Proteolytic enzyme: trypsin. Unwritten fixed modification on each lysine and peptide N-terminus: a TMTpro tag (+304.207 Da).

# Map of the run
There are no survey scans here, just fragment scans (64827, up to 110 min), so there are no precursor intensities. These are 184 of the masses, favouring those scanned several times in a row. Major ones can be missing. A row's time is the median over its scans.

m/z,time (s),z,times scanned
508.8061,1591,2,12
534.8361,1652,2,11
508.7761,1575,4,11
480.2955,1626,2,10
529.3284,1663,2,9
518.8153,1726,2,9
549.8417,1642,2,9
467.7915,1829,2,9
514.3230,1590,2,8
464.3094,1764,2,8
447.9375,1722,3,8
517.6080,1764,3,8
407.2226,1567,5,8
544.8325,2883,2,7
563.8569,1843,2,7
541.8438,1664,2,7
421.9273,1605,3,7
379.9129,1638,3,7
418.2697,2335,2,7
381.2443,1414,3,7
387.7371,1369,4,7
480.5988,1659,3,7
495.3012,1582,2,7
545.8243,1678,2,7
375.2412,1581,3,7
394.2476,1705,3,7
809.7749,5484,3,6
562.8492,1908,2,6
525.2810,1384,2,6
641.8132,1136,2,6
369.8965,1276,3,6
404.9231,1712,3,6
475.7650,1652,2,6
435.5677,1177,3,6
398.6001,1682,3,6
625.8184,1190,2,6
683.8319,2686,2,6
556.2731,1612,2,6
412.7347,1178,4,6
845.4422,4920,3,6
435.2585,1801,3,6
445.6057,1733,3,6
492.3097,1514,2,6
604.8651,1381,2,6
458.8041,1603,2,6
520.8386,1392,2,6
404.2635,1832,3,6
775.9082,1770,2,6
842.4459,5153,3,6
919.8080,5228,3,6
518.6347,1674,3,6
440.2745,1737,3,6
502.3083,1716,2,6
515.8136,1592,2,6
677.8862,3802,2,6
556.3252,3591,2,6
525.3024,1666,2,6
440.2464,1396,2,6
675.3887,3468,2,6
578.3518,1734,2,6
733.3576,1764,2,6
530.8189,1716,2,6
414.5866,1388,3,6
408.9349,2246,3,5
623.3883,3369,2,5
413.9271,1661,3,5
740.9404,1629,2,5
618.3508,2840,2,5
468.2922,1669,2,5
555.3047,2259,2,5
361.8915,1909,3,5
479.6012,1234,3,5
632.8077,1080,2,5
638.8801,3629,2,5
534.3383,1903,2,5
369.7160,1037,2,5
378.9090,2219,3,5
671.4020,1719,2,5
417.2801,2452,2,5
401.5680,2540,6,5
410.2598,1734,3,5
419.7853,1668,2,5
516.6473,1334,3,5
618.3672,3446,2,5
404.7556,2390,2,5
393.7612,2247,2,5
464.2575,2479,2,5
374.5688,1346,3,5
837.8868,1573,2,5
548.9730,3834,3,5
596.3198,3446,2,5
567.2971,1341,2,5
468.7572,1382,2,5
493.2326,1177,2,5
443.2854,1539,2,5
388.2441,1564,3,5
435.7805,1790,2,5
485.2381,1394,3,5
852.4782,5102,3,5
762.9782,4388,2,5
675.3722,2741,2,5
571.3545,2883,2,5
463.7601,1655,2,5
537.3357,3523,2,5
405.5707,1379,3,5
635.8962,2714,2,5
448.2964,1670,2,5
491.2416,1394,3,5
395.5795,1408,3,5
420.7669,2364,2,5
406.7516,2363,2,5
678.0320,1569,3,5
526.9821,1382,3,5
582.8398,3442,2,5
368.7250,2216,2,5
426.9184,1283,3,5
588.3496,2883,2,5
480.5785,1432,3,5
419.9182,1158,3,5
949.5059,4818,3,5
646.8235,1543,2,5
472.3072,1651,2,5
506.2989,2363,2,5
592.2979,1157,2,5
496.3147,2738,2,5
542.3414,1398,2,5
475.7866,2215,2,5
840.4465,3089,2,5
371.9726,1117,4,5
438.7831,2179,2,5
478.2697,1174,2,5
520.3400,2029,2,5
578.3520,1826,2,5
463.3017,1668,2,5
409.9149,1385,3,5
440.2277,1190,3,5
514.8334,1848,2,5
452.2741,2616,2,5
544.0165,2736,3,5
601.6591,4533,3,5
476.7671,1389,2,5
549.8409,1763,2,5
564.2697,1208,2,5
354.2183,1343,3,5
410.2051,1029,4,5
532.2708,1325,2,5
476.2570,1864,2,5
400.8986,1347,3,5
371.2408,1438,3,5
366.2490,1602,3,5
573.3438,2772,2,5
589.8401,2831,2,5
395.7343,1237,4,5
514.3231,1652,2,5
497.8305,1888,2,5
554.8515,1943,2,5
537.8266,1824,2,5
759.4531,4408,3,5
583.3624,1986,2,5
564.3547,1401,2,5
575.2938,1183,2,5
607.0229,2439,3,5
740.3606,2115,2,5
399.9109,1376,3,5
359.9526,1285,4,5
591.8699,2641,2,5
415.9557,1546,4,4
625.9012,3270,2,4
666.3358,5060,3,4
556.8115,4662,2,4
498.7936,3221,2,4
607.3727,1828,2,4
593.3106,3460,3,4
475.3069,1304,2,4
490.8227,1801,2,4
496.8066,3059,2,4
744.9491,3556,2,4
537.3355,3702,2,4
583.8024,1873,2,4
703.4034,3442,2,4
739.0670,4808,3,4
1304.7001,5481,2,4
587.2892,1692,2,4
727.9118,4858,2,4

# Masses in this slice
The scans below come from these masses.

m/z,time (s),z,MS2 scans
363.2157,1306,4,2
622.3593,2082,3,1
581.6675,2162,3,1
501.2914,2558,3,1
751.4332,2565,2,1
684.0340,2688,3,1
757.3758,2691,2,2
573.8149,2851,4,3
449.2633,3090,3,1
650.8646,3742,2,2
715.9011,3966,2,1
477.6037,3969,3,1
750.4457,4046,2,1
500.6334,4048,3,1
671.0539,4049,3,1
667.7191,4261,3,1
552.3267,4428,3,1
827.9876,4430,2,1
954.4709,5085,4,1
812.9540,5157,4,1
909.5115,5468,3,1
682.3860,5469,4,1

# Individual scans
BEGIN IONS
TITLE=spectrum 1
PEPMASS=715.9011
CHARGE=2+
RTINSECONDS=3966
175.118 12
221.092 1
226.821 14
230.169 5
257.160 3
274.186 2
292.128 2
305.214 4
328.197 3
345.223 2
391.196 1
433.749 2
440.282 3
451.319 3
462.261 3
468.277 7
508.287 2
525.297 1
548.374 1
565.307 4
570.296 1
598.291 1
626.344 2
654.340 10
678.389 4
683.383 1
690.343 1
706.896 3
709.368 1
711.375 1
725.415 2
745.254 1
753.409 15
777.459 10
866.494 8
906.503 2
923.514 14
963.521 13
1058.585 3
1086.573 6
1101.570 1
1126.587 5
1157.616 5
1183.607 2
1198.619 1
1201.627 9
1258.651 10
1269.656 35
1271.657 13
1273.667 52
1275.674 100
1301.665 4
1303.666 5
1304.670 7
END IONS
Assigned peaks: 175.118 (y1); 257.160 (y2-NH3); 274.186 (y2); 292.128 (GYA internal); 305.214 (tag ion); 328.197 (y3-NH3); 345.223 (y3); 391.196 (GYAV internal); 440.282 (a1); 468.277 (b1); 508.287 (y4); 525.297 (b2); 565.307 (y5); 626.344 (a3); 654.340 (b3); 678.389 (y6); 706.896 (parent-H2O 2+); 725.415 (a4); 753.409 (b4); 777.459 (y7); 866.494 (b5); 906.503 (y8); 923.514 (b6); 963.521 (y9); 1058.585 (a7); 1086.573 (b7); 1157.616 (b8)
Ranking: {"YGEVIGYAVR": "99%"}

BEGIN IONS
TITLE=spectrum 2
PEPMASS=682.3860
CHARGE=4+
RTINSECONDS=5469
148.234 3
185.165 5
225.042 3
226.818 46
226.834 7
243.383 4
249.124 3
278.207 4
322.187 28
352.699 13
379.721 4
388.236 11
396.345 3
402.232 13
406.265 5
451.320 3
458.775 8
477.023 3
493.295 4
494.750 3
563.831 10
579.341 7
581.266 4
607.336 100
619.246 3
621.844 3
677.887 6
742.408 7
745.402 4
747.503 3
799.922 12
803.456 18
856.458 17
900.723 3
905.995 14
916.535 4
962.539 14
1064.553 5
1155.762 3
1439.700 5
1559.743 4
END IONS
Assigned peaks: 322.187 (y2); 406.265 (b1); 493.295 (b2); 563.831 (y7 2+); 579.341 (a3); 581.266 (y5); 607.336 (b3); 677.887 (y9 2+); 742.408 (y10 2+); 799.922 (y11 2+); 803.456 (b5); 856.458 (y12 2+); 905.995 (y13 2+); 916.535 (b6); 962.539 (y14 2+)
Ranking: {"TSNPVIVLDEIDKLGSDFR": "99%"}

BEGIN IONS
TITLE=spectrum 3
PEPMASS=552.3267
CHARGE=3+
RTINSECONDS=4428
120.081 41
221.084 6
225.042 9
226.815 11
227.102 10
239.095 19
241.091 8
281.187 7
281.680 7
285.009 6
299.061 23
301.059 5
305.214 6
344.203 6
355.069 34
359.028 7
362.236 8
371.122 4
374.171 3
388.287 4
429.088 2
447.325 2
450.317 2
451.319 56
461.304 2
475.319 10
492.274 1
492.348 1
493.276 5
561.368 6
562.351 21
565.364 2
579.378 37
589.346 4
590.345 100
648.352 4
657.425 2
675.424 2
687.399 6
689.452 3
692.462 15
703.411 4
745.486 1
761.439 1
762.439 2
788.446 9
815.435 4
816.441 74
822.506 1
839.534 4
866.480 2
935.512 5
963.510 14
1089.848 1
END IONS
Assigned peaks: 120.081 (Imm-F); 227.102 (PE internal); 281.680 (y2-NH3 2+); 305.214 (tag ion); 362.236 (b1); 374.171 (PEF internal); 447.325 (a2); 451.319 (y1); 475.319 (b2); 561.368 (y2-H2O); 562.351 (a3); 579.378 (y2); 590.345 (b3); 687.399 (b4); 692.462 (y3); 788.446 (a5); 816.441 (b5); 822.506 (y4-NH3); 839.534 (y4); 935.512 (a6); 963.510 (b6)
Ranking: {"GLDPEFLQK": "99%"}

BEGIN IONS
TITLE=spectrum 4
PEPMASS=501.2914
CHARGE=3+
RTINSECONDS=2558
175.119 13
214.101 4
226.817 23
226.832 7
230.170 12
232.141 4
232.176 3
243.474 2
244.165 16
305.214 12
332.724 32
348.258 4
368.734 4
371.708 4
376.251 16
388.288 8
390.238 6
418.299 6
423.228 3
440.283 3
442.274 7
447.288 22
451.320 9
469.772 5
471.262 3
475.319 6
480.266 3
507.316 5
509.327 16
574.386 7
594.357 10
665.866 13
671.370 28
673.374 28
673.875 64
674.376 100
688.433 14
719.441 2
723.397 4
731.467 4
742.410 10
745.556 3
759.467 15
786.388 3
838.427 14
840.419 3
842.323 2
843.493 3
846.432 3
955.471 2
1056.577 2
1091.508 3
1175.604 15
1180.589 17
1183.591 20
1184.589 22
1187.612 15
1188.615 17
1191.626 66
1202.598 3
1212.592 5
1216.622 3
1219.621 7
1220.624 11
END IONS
Assigned peaks: 175.119 (y1); 232.141 (y2); 305.214 (tag ion); 332.724 (y3 2+); 348.258 (a1); 376.251 (b1); 390.238 (y4 2+); 447.288 (b2); 594.357 (b3); 723.397 (b4); 838.427 (b5)
Ranking: {"AAFEDKGR": "99%"}

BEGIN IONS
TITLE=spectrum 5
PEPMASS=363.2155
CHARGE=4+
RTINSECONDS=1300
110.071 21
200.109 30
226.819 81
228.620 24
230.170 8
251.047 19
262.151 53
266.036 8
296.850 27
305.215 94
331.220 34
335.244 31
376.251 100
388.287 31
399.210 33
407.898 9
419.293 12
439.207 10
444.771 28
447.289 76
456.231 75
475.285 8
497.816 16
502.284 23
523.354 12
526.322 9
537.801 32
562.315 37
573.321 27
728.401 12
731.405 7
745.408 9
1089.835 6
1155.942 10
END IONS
Assigned peaks: 110.071 (Imm-H); 200.109 (y3 2+); 228.620 (y4 2+); 262.151 (y2); 296.850 (y5 3+); 305.215 (tag ion); 376.251 (b1); 399.210 (y3); 419.293 (a2); 439.207 (y4-NH3); 444.771 (y5 2+); 447.289 (b2); 456.231 (y4); 497.816 (b4 2+); 502.284 (y6 2+); 526.322 (b5 2+); 537.801 (y7 2+); 562.315 (b3)
Ranking: {"AADKGHSR": "99%"}

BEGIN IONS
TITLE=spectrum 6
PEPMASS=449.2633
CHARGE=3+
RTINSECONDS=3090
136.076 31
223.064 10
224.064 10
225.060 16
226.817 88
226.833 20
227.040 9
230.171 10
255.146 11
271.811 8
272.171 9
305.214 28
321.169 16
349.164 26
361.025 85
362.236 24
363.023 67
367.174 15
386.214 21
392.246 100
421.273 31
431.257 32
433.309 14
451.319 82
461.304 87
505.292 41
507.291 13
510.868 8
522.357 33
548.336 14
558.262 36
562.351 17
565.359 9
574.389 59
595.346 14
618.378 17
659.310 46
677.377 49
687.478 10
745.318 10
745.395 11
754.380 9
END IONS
Assigned peaks: 255.146 (y2-NH3); 272.171 (y2); 305.214 (tag ion); 362.236 (b1); 386.214 (y3); 433.309 (a2); 461.304 (b2); 558.262 (y5); 574.389 (b3); 659.310 (y6); 687.478 (b4); 754.380 (y7-H2O)
Ranking: {"GVILTGDNPR": "99%"}

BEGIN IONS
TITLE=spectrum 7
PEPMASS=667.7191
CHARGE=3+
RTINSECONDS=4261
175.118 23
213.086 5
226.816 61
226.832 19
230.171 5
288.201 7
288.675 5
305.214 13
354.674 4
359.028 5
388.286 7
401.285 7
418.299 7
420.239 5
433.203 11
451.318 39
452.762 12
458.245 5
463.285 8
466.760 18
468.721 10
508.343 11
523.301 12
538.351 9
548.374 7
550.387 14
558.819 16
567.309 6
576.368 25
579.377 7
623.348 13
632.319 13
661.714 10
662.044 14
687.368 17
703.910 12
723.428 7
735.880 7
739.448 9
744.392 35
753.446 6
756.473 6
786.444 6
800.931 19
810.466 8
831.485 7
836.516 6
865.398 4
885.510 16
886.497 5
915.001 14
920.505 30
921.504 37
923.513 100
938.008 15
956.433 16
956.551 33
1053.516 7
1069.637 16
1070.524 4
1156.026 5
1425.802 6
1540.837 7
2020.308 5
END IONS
Assigned peaks: 175.118 (y1); 288.201 (y2); 288.675 (b2 2+); 305.214 (tag ion); 401.285 (y3); 458.245 (b5-NH3 2+); 466.760 (b5 2+); 523.301 (b6 2+); 558.819 (b7 2+); 623.348 (b8 2+); 661.714 (parent-H2O 3+); 662.044 (parent-NH3 3+); 687.368 (b9 2+); 735.880 (b10-NH3 2+); 739.448 (y6-NH3); 744.392 (b10 2+); 756.473 (y6); 786.444 (b4-NH3); 800.931 (b11 2+); 885.510 (y7); 956.551 (y8); 1069.637 (y9); 1425.802 (y12); 1540.837 (y13)
Ranking: {"RDLNELAEQNLILR": "99%"}

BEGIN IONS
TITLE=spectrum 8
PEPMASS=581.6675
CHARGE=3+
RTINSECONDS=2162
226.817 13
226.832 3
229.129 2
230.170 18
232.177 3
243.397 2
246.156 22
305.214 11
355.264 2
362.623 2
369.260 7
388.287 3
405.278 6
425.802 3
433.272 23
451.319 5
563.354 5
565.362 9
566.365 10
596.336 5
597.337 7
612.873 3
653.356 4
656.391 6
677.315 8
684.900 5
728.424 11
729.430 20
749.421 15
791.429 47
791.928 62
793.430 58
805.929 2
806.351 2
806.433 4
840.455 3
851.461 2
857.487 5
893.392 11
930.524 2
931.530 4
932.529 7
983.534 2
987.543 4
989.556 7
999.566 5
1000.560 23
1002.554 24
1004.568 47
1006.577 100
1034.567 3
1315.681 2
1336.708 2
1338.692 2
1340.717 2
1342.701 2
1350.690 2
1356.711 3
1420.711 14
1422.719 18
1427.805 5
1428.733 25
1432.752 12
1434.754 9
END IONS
Assigned peaks: 229.129 (y2-NH3); 246.156 (y2); 305.214 (tag ion); 369.260 (b1 2+); 425.802 (b2 2+); 612.873 (b6 2+); 656.391 (b7 2+); 677.315 (y7); 684.900 (b8 2+); 749.421 (b9 2+); 893.392 (y9)
Ranking: {"KISESASGEAR": "90%"}

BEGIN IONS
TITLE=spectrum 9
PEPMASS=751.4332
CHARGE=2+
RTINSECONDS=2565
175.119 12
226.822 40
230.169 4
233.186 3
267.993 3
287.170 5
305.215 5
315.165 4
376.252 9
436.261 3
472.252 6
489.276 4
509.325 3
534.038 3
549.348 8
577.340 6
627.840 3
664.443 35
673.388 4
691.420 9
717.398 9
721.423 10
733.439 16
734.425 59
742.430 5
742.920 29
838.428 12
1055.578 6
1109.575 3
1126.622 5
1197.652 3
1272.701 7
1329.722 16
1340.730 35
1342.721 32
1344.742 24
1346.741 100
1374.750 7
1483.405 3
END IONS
The same neutral mass as scan 4, in a different charge state and at about the same time. The peaks in common include that scan's b1, b5 and y1.
Assigned peaks: 175.119 (y1); 305.215 (tag ion); 376.252 (b1); 664.443 (y3); 742.430 (parent-H2O 2+); 742.920 (parent-NH3 2+); 838.428 (b5); 1055.578 (y6); 1126.622 (y7)
Ranking: {"AAFEDKGR": "95%"}

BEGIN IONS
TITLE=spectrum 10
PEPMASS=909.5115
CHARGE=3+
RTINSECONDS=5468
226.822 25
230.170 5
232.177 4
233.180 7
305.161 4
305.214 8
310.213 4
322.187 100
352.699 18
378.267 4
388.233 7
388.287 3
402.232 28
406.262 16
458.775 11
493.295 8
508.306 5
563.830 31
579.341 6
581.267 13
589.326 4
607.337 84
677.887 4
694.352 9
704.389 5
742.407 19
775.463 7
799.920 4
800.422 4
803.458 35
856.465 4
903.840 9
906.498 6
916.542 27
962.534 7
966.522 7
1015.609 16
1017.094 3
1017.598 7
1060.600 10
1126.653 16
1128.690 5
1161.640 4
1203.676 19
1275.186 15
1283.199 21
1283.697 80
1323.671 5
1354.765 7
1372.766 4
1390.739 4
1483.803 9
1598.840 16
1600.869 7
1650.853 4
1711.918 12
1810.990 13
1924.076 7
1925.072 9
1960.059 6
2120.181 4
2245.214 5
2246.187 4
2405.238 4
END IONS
The same neutral mass as scan 2, at another charge and at about the same time. The peaks in common include scan 2's y2, y5, y7 2+, y9 2+, y10 2+, y11 2+, y12 2+ and y14 2+.
Assigned peaks: 305.161 (y2-NH3); 305.214 (tag ion); 310.213 (PVI internal); 322.187 (y2); 378.267 (a1); 406.262 (b1); 493.295 (b2); 563.830 (y7 2+); 579.341 (a3); 581.267 (y5); 589.326 (b3-H2O); 607.337 (b3); 677.887 (y9 2+); 694.352 (y6); 704.389 (b4); 742.407 (y10 2+); 775.463 (a5); 799.920 (y11 2+); 800.422 (y11 2+ isotope); 803.458 (b5); 856.465 (y12 2+); 903.840 (parent-NH3 3+); 916.542 (b6); 962.534 (y14 2+); 1015.609 (b7); 1017.094 (b13 2+); 1017.598 (b13 2+ isotope); 1060.600 (y16 2+); 1126.653 (y7); 1128.690 (b8); 1354.765 (y9); 1372.766 (b10); 1483.803 (y10); 1598.840 (y11); 1600.869 (b12); 1711.918 (y12); 1810.990 (y13); 1924.076 (y14); 1925.072 (y14 isotope); 2120.181 (y16)
Ranking: {"TSNPVIVLDEIDKLGSDFR": "99%"}

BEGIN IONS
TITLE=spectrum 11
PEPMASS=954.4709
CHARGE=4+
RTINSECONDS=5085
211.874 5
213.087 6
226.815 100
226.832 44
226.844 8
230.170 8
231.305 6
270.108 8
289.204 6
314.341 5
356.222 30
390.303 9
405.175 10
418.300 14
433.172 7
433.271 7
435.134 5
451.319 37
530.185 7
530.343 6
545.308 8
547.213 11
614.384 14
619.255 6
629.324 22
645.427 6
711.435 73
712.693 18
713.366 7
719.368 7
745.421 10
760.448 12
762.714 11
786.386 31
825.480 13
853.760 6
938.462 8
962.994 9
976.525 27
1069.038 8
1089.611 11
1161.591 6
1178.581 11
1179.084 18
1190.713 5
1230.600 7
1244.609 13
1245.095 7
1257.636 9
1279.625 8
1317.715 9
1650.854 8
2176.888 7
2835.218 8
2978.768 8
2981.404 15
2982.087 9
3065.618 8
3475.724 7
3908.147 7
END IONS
Assigned peaks: 213.087 (PN(+0.98) internal); 270.108 (PN(+0.98)G internal); 356.222 (y3 2+); 390.303 (a1); 418.300 (b1); 433.172 (PN(+0.98)GY internal); 451.319 (y1); 547.213 (PN(+0.98)GYN internal); 614.384 (y2); 629.324 (y8 2+); 645.427 (b3); 711.435 (y3); 760.448 (b4); 825.480 (y4); 962.994 (b14 2+); 976.525 (b6); 1069.038 (b17-NH3 2+); 1089.611 (b7); 1178.581 (b19 2+); 1179.084 (b19 2+ isotope); 1257.636 (y8); 1279.625 (b21 2+); 1317.715 (b9); 1650.854 (b12)
Ranking: {"ILNDSEIIDFADHHAGTMAMAPN(+0.98)GYNPYK": "90%"}

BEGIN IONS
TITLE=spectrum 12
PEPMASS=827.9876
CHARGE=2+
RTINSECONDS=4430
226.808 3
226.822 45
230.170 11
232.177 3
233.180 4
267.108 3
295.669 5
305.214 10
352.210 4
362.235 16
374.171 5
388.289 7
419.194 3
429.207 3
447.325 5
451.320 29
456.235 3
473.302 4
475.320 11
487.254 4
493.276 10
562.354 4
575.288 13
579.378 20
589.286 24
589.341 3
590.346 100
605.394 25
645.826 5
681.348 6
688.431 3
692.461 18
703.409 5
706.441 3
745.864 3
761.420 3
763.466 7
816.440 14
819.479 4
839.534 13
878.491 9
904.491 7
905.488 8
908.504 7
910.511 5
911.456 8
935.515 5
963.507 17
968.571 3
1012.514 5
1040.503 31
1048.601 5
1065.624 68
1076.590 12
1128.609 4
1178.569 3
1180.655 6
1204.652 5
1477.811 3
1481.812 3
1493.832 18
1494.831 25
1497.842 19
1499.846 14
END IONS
The same neutral mass as scan 3, in a different charge state and at about the same time. The peaks in common include scan 3's b2, b3, b5, b6, y1, y2, y3 and y4.
Assigned peaks: 305.214 (tag ion); 362.235 (b1); 374.171 (PEF internal); 447.325 (a2); 451.320 (y1); 475.320 (b2); 487.254 (PEFL internal); 562.354 (a3); 579.378 (y2); 590.346 (b3); 692.461 (y3); 816.440 (b5); 819.479 (parent-NH3 2+); 839.534 (y4); 935.515 (a6); 963.507 (b6); 968.571 (y5); 1048.601 (y6-NH3); 1065.624 (y6); 1076.590 (b7); 1180.655 (y7); 1204.652 (b8)
Ranking: {"GLDPEFLQK": "99%"}

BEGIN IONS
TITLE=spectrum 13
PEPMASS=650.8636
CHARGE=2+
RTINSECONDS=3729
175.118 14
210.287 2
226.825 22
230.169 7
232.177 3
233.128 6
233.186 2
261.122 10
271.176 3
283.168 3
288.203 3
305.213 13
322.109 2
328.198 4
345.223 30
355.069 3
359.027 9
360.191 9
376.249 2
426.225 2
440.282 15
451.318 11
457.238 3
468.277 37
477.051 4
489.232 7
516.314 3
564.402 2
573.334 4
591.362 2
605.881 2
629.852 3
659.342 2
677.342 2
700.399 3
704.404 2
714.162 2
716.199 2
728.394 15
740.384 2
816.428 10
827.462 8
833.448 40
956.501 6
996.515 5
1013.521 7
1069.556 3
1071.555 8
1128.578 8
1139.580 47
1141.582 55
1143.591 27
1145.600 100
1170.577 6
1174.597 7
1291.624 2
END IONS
Assigned peaks: 175.118 (y1); 271.176 (y2-NH3); 288.203 (y2); 305.213 (tag ion); 328.198 (y3-NH3); 345.223 (y3); 360.191 (y6-NH3 2+); 440.282 (a1); 457.238 (y4-NH3); 468.277 (b1); 489.232 (PYVE internal); 573.334 (y5); 659.342 (PYVEGL internal); 700.399 (a3); 728.394 (b3); 816.428 (y7-NH3); 827.462 (b4); 833.448 (y7); 956.501 (b5); 1013.521 (b6)
Ranking: {"YPYVEGLR": "99%"}

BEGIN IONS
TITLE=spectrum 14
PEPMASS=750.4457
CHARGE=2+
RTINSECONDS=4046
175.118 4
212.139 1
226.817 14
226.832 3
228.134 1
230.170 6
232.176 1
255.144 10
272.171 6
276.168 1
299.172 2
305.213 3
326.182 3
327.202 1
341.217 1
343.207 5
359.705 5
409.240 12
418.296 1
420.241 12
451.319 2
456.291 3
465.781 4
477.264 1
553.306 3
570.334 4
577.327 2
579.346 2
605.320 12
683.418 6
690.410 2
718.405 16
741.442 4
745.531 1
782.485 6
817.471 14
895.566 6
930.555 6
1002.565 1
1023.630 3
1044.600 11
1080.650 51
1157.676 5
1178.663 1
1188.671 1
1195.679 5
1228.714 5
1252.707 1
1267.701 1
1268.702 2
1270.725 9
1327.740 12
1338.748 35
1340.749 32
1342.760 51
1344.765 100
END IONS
Assigned peaks: 175.118 (y1); 255.144 (y2-NH3); 272.171 (y2); 299.172 (GQI internal); 305.213 (tag ion); 326.182 (y3-NH3); 327.202 (VLN internal); 341.217 (QIV internal); 343.207 (y3); 420.241 (b1); 456.291 (y4); 477.264 (b2); 553.306 (y5-NH3); 570.334 (y5); 577.327 (a3); 605.320 (b3); 683.418 (y6); 690.410 (a4); 718.405 (b4); 741.442 (parent-H2O 2+); 782.485 (y7); 817.471 (b5); 895.566 (y8); 930.555 (b6); 1023.630 (y9); 1044.600 (b7); 1080.650 (y10); 1157.676 (b8); 1228.714 (b9)
Ranking: {"DGQIVLNIAPR": "99%"}

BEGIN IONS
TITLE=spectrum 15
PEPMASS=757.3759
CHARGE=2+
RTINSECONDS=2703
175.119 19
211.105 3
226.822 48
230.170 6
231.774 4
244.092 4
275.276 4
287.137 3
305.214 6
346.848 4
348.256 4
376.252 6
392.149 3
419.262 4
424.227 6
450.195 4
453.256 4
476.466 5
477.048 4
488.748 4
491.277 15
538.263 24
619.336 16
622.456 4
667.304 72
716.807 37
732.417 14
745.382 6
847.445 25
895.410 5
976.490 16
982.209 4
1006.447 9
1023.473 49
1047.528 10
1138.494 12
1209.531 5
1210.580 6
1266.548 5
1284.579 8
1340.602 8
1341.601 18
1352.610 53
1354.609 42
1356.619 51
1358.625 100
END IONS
Assigned peaks: 175.119 (y1); 244.092 (DQ internal); 287.137 (y2-NH3); 305.214 (tag ion); 348.256 (a1); 376.252 (b1); 450.195 (y3-NH3); 491.277 (b2); 538.263 (y4); 619.336 (b3); 667.304 (y5); 732.417 (b4); 847.445 (b5); 895.410 (y7); 976.490 (b6); 1006.447 (y8-NH3); 1023.473 (y8); 1047.528 (b7); 1138.494 (y9); 1210.580 (b8)
Ranking: {"ADQIN(+0.98)EAYER": "99%"}

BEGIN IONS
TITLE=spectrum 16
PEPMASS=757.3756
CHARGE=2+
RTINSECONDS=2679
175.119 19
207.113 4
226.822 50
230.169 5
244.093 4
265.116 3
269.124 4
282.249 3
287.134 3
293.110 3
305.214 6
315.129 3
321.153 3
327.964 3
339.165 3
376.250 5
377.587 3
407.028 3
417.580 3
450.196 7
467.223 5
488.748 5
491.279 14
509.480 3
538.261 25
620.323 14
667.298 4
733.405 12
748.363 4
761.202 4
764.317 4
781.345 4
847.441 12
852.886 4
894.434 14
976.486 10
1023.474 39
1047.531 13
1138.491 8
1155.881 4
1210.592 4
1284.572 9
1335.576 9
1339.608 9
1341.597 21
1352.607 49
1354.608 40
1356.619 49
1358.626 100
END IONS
The same precursor as scan 15 and at about the same time. A modification may sit on another residue here, which would move the fragments between the two sites. Recurring here: that scan's b6, b7, b8, y1, y4, y5, y8 and y9.
Assigned peaks: 175.119 (y1); 287.134 (y2-NH3); 305.214 (tag ion); 315.129 (NEA internal); 376.250 (b1); 450.196 (y3-NH3); 467.223 (y3); 491.279 (b2); 538.261 (y4); 620.323 (b3); 667.298 (y5); 733.405 (b4); 748.363 (parent-H2O 2+); 764.317 (y6-NH3); 781.345 (y6); 847.441 (b5); 894.434 (y7); 976.486 (b6); 1023.474 (y8); 1047.531 (b7); 1138.491 (y9); 1210.592 (b8); 1339.608 (b9)
Ranking: {"ADQ(+0.98)INEAYER": "99%"}

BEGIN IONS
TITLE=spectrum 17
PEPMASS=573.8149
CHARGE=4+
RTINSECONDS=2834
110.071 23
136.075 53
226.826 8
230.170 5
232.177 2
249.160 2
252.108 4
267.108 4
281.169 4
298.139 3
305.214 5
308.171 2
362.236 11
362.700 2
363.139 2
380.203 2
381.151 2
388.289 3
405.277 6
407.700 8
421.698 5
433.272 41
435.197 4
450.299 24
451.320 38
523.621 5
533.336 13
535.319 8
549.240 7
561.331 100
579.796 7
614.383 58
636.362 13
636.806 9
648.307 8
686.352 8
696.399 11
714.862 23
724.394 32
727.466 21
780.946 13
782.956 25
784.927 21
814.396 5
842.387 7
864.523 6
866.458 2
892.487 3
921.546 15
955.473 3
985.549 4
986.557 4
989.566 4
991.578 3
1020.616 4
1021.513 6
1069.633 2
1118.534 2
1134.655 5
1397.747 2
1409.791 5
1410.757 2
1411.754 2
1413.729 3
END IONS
Assigned peaks: 110.071 (Imm-H); 136.075 (Imm-Y); 252.108 (HN internal); 267.108 (EH internal); 298.139 (PAE internal); 305.214 (tag ion); 308.171 (GHL internal); 362.236 (b1); 363.139 (EHN-H2O internal); 381.151 (EHN internal); 405.277 (a2); 433.272 (b2); 435.197 (PAEH internal); 451.320 (y1); 523.621 (y11 3+); 533.336 (a3); 549.240 (PAEHN internal); 561.331 (b3); 579.796 (b8 2+); 614.383 (y2); 636.362 (y8 2+); 648.307 (PAEHNV internal); 686.352 (b10 2+); 696.399 (a4); 714.862 (b11 2+); 724.394 (b4); 727.466 (y3); 784.927 (y11 2+); 864.523 (y4); 866.458 (y12 2+); 892.487 (b6); 921.546 (y5); 1020.616 (y6); 1134.655 (y7)
Ranking: {"GAQYPAEHNVGHLYK": "99%"}

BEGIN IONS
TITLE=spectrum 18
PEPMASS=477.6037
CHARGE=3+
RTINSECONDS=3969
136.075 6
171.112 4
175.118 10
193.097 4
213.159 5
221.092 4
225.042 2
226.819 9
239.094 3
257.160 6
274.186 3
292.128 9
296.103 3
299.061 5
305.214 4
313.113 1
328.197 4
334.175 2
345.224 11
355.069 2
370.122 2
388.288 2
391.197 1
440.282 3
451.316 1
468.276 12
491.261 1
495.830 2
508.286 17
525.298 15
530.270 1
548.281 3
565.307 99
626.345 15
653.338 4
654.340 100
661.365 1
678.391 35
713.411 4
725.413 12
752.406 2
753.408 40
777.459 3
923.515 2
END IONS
Same neutral mass as scan 1, in a different charge state and at about the same time. The peaks in common include scan 1's b6, y1, y2, y3, y4, y5, y6 and y7.
Assigned peaks: 136.075 (Imm-Y); 171.112 (IG internal); 175.118 (y1); 193.097 (GY-CO internal); 213.159 (VI internal); 221.092 (GY internal); 257.160 (y2-NH3); 274.186 (y2); 292.128 (GYA internal); 305.214 (tag ion); 328.197 (y3-NH3); 334.175 (IGY internal); 345.224 (y3); 391.197 (GYAV internal); 440.282 (a1); 468.276 (b1); 491.261 (y4-NH3); 508.286 (y4); 525.298 (b2); 548.281 (y5-NH3); 565.307 (y5); 626.345 (a3); 654.340 (b3); 661.365 (y6-NH3); 678.391 (y6); 725.413 (a4); 753.408 (b4); 777.459 (y7); 923.515 (b6)
Ranking: {"YGEVIGYAVR": "99%"}

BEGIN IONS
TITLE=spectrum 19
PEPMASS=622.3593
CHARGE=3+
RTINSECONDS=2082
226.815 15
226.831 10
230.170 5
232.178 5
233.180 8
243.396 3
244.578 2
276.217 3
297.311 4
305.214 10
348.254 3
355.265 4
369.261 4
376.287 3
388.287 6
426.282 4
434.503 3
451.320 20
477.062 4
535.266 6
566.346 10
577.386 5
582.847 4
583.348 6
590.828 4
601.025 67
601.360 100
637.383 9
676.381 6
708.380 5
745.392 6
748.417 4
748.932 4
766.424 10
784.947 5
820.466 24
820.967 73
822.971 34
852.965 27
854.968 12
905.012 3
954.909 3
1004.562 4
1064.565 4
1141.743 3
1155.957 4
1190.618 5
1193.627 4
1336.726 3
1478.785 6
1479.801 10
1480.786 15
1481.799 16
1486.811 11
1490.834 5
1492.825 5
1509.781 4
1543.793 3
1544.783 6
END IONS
Assigned peaks: 305.214 (tag ion); 369.261 (b1 2+); 426.282 (b3 2+); 451.320 (y1); 566.346 (y2); 601.025 (parent-CH4SO 3+); 601.360 (parent-CH4SO 3+ isotope); 637.383 (y3); 748.417 (y4-H2O); 766.424 (y4)
Ranking: {"KGGM(+15.99)TEADK": "90%"}

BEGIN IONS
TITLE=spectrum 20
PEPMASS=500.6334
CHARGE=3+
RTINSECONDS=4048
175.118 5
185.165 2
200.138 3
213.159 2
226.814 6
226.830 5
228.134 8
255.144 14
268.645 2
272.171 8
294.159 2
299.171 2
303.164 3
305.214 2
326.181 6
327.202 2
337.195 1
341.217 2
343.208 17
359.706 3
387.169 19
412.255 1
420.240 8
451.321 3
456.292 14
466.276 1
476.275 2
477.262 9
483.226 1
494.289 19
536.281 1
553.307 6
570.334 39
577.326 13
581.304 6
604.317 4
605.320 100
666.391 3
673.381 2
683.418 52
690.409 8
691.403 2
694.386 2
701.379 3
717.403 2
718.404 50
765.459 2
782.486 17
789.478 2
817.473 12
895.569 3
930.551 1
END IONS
The same neutral mass as scan 14, at another charge and at about the same time. Shared peaks include that scan's y1, y2, y3, y4, y5, y6, y7 and y8.
Assigned peaks: 175.118 (y1); 185.165 (IV-CO internal); 200.138 (LN-CO internal); 213.159 (IV internal); 228.134 (LN internal); 255.144 (y2-NH3); 272.171 (y2); 299.171 (GQI internal); 305.214 (tag ion); 326.181 (y3-NH3); 327.202 (VLN internal); 341.217 (QIV internal); 343.208 (y3); 412.255 (LNIA internal); 420.240 (b1); 456.292 (y4); 477.262 (b2); 553.307 (y5-NH3); 570.334 (y5); 577.326 (a3); 605.320 (b3); 666.391 (y6-NH3); 683.418 (y6); 690.409 (a4); 701.379 (b4-NH3); 718.404 (b4); 765.459 (y7-NH3); 782.486 (y7); 789.478 (a5); 817.473 (b5); 895.569 (y8); 930.551 (b6)
Ranking: {"DGQIVLNIAPR": "99%"}

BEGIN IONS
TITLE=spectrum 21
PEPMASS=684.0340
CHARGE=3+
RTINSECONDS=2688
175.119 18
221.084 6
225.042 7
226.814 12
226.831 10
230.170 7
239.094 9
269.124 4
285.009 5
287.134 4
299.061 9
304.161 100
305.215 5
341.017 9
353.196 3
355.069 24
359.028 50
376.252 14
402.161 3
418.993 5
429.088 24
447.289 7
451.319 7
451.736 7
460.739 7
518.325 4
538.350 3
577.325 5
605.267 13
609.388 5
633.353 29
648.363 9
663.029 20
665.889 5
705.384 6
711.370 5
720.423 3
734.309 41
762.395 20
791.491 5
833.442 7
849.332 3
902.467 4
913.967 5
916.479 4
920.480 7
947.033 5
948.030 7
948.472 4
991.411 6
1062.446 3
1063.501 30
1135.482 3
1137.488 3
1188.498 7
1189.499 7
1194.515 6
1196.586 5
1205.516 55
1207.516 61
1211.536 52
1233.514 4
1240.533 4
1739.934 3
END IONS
Assigned peaks: 305.215 (tag ion); 451.319 (y1); 538.350 (y2); 577.325 (b3); 609.388 (y3); 648.363 (b4); 705.384 (b5); 833.442 (b6); 916.479 (b7-H2O)
Ranking: {"SQGAGQTFEVMASK via the M+1 peak": "80%"}

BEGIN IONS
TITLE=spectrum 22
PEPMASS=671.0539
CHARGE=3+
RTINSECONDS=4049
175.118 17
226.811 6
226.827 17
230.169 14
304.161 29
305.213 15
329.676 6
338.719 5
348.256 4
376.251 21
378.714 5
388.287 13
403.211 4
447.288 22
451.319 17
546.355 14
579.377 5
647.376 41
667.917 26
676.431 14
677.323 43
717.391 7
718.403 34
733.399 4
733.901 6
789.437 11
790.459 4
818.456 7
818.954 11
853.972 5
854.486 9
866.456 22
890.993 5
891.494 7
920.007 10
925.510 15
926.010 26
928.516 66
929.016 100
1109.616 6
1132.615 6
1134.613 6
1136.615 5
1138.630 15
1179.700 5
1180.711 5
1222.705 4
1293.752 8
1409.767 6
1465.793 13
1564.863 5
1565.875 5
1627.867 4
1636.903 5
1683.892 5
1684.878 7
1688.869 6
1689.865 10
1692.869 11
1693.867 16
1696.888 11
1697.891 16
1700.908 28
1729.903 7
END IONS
Assigned peaks: 175.118 (y1); 304.161 (y2); 305.213 (tag ion); 348.256 (a1); 376.251 (b1); 447.288 (b2); 546.355 (b3); 647.376 (y8 2+); 667.917 (b8 2+); 677.323 (y5); 718.403 (b5); 733.399 (y10 2+); 733.901 (y10 2+ isotope); 789.437 (b6); 818.456 (y12 2+); 818.954 (y12 2+ isotope); 1109.616 (y6); 1222.705 (y7); 1293.752 (y8); 1465.793 (y10); 1564.863 (y11); 1565.875 (y11 isotope)
Ranking: {"AAVGDALKPFEER": "99%"}

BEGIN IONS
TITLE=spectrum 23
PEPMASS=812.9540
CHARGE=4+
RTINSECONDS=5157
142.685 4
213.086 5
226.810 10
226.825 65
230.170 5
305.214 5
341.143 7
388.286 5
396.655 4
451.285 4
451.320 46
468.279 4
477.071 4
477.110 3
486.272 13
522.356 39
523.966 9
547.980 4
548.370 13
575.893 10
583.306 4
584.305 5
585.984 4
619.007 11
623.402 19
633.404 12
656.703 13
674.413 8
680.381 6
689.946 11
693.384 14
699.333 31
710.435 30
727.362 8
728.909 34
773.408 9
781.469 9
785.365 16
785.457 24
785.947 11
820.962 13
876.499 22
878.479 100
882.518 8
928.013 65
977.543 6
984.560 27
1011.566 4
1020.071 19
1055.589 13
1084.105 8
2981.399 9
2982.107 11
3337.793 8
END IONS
Assigned peaks: 305.214 (tag ion); 341.143 (NPE internal); 451.320 (y1); 522.356 (y2); 623.402 (y3); 693.384 (b10 2+); 710.435 (y4); 728.909 (b11 2+); 781.469 (y5); 785.457 (b12 2+); 820.962 (b13 2+); 878.479 (b14 2+); 882.518 (y6); 928.013 (b15 2+); 984.560 (b16 2+); 1011.566 (y7); 1020.071 (b17 2+); 1055.589 (b18 2+); 1084.105 (b19 2+)
Ranking: {"SLVVADRNPEAIADVIAAGAETASTAK": "99%"}

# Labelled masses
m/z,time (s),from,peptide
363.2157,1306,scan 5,AADKGHSR
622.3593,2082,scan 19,KGGM(+15.99)TEADK
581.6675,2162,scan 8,KISESASGEAR
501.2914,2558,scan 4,AAFEDKGR
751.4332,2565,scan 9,AAFEDKGR
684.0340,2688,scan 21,SQGAGQTFEVMASK via the M+1 peak (uncertain)
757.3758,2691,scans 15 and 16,ADQ(+0.98)INEAYER
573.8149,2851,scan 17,GAQYPAEHNVGHLYK
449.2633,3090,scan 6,GVILTGDNPR
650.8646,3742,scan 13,YPYVEGLR
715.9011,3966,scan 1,YGEVIGYAVR
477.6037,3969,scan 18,YGEVIGYAVR
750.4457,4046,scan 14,DGQIVLNIAPR
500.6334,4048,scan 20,DGQIVLNIAPR
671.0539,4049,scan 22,AAVGDALKPFEER
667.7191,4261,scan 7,RDLNELAEQNLILR
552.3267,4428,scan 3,GLDPEFLQK
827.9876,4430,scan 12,GLDPEFLQK
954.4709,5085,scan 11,ILNDSEIIDFADHHAGTMAMAPN(+0.98)GYNPYK
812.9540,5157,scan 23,SLVVADRNPEAIADVIAAGAETASTAK
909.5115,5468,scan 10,TSNPVIVLDEIDKLGSDFR
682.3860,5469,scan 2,TSNPVIVLDEIDKLGSDFR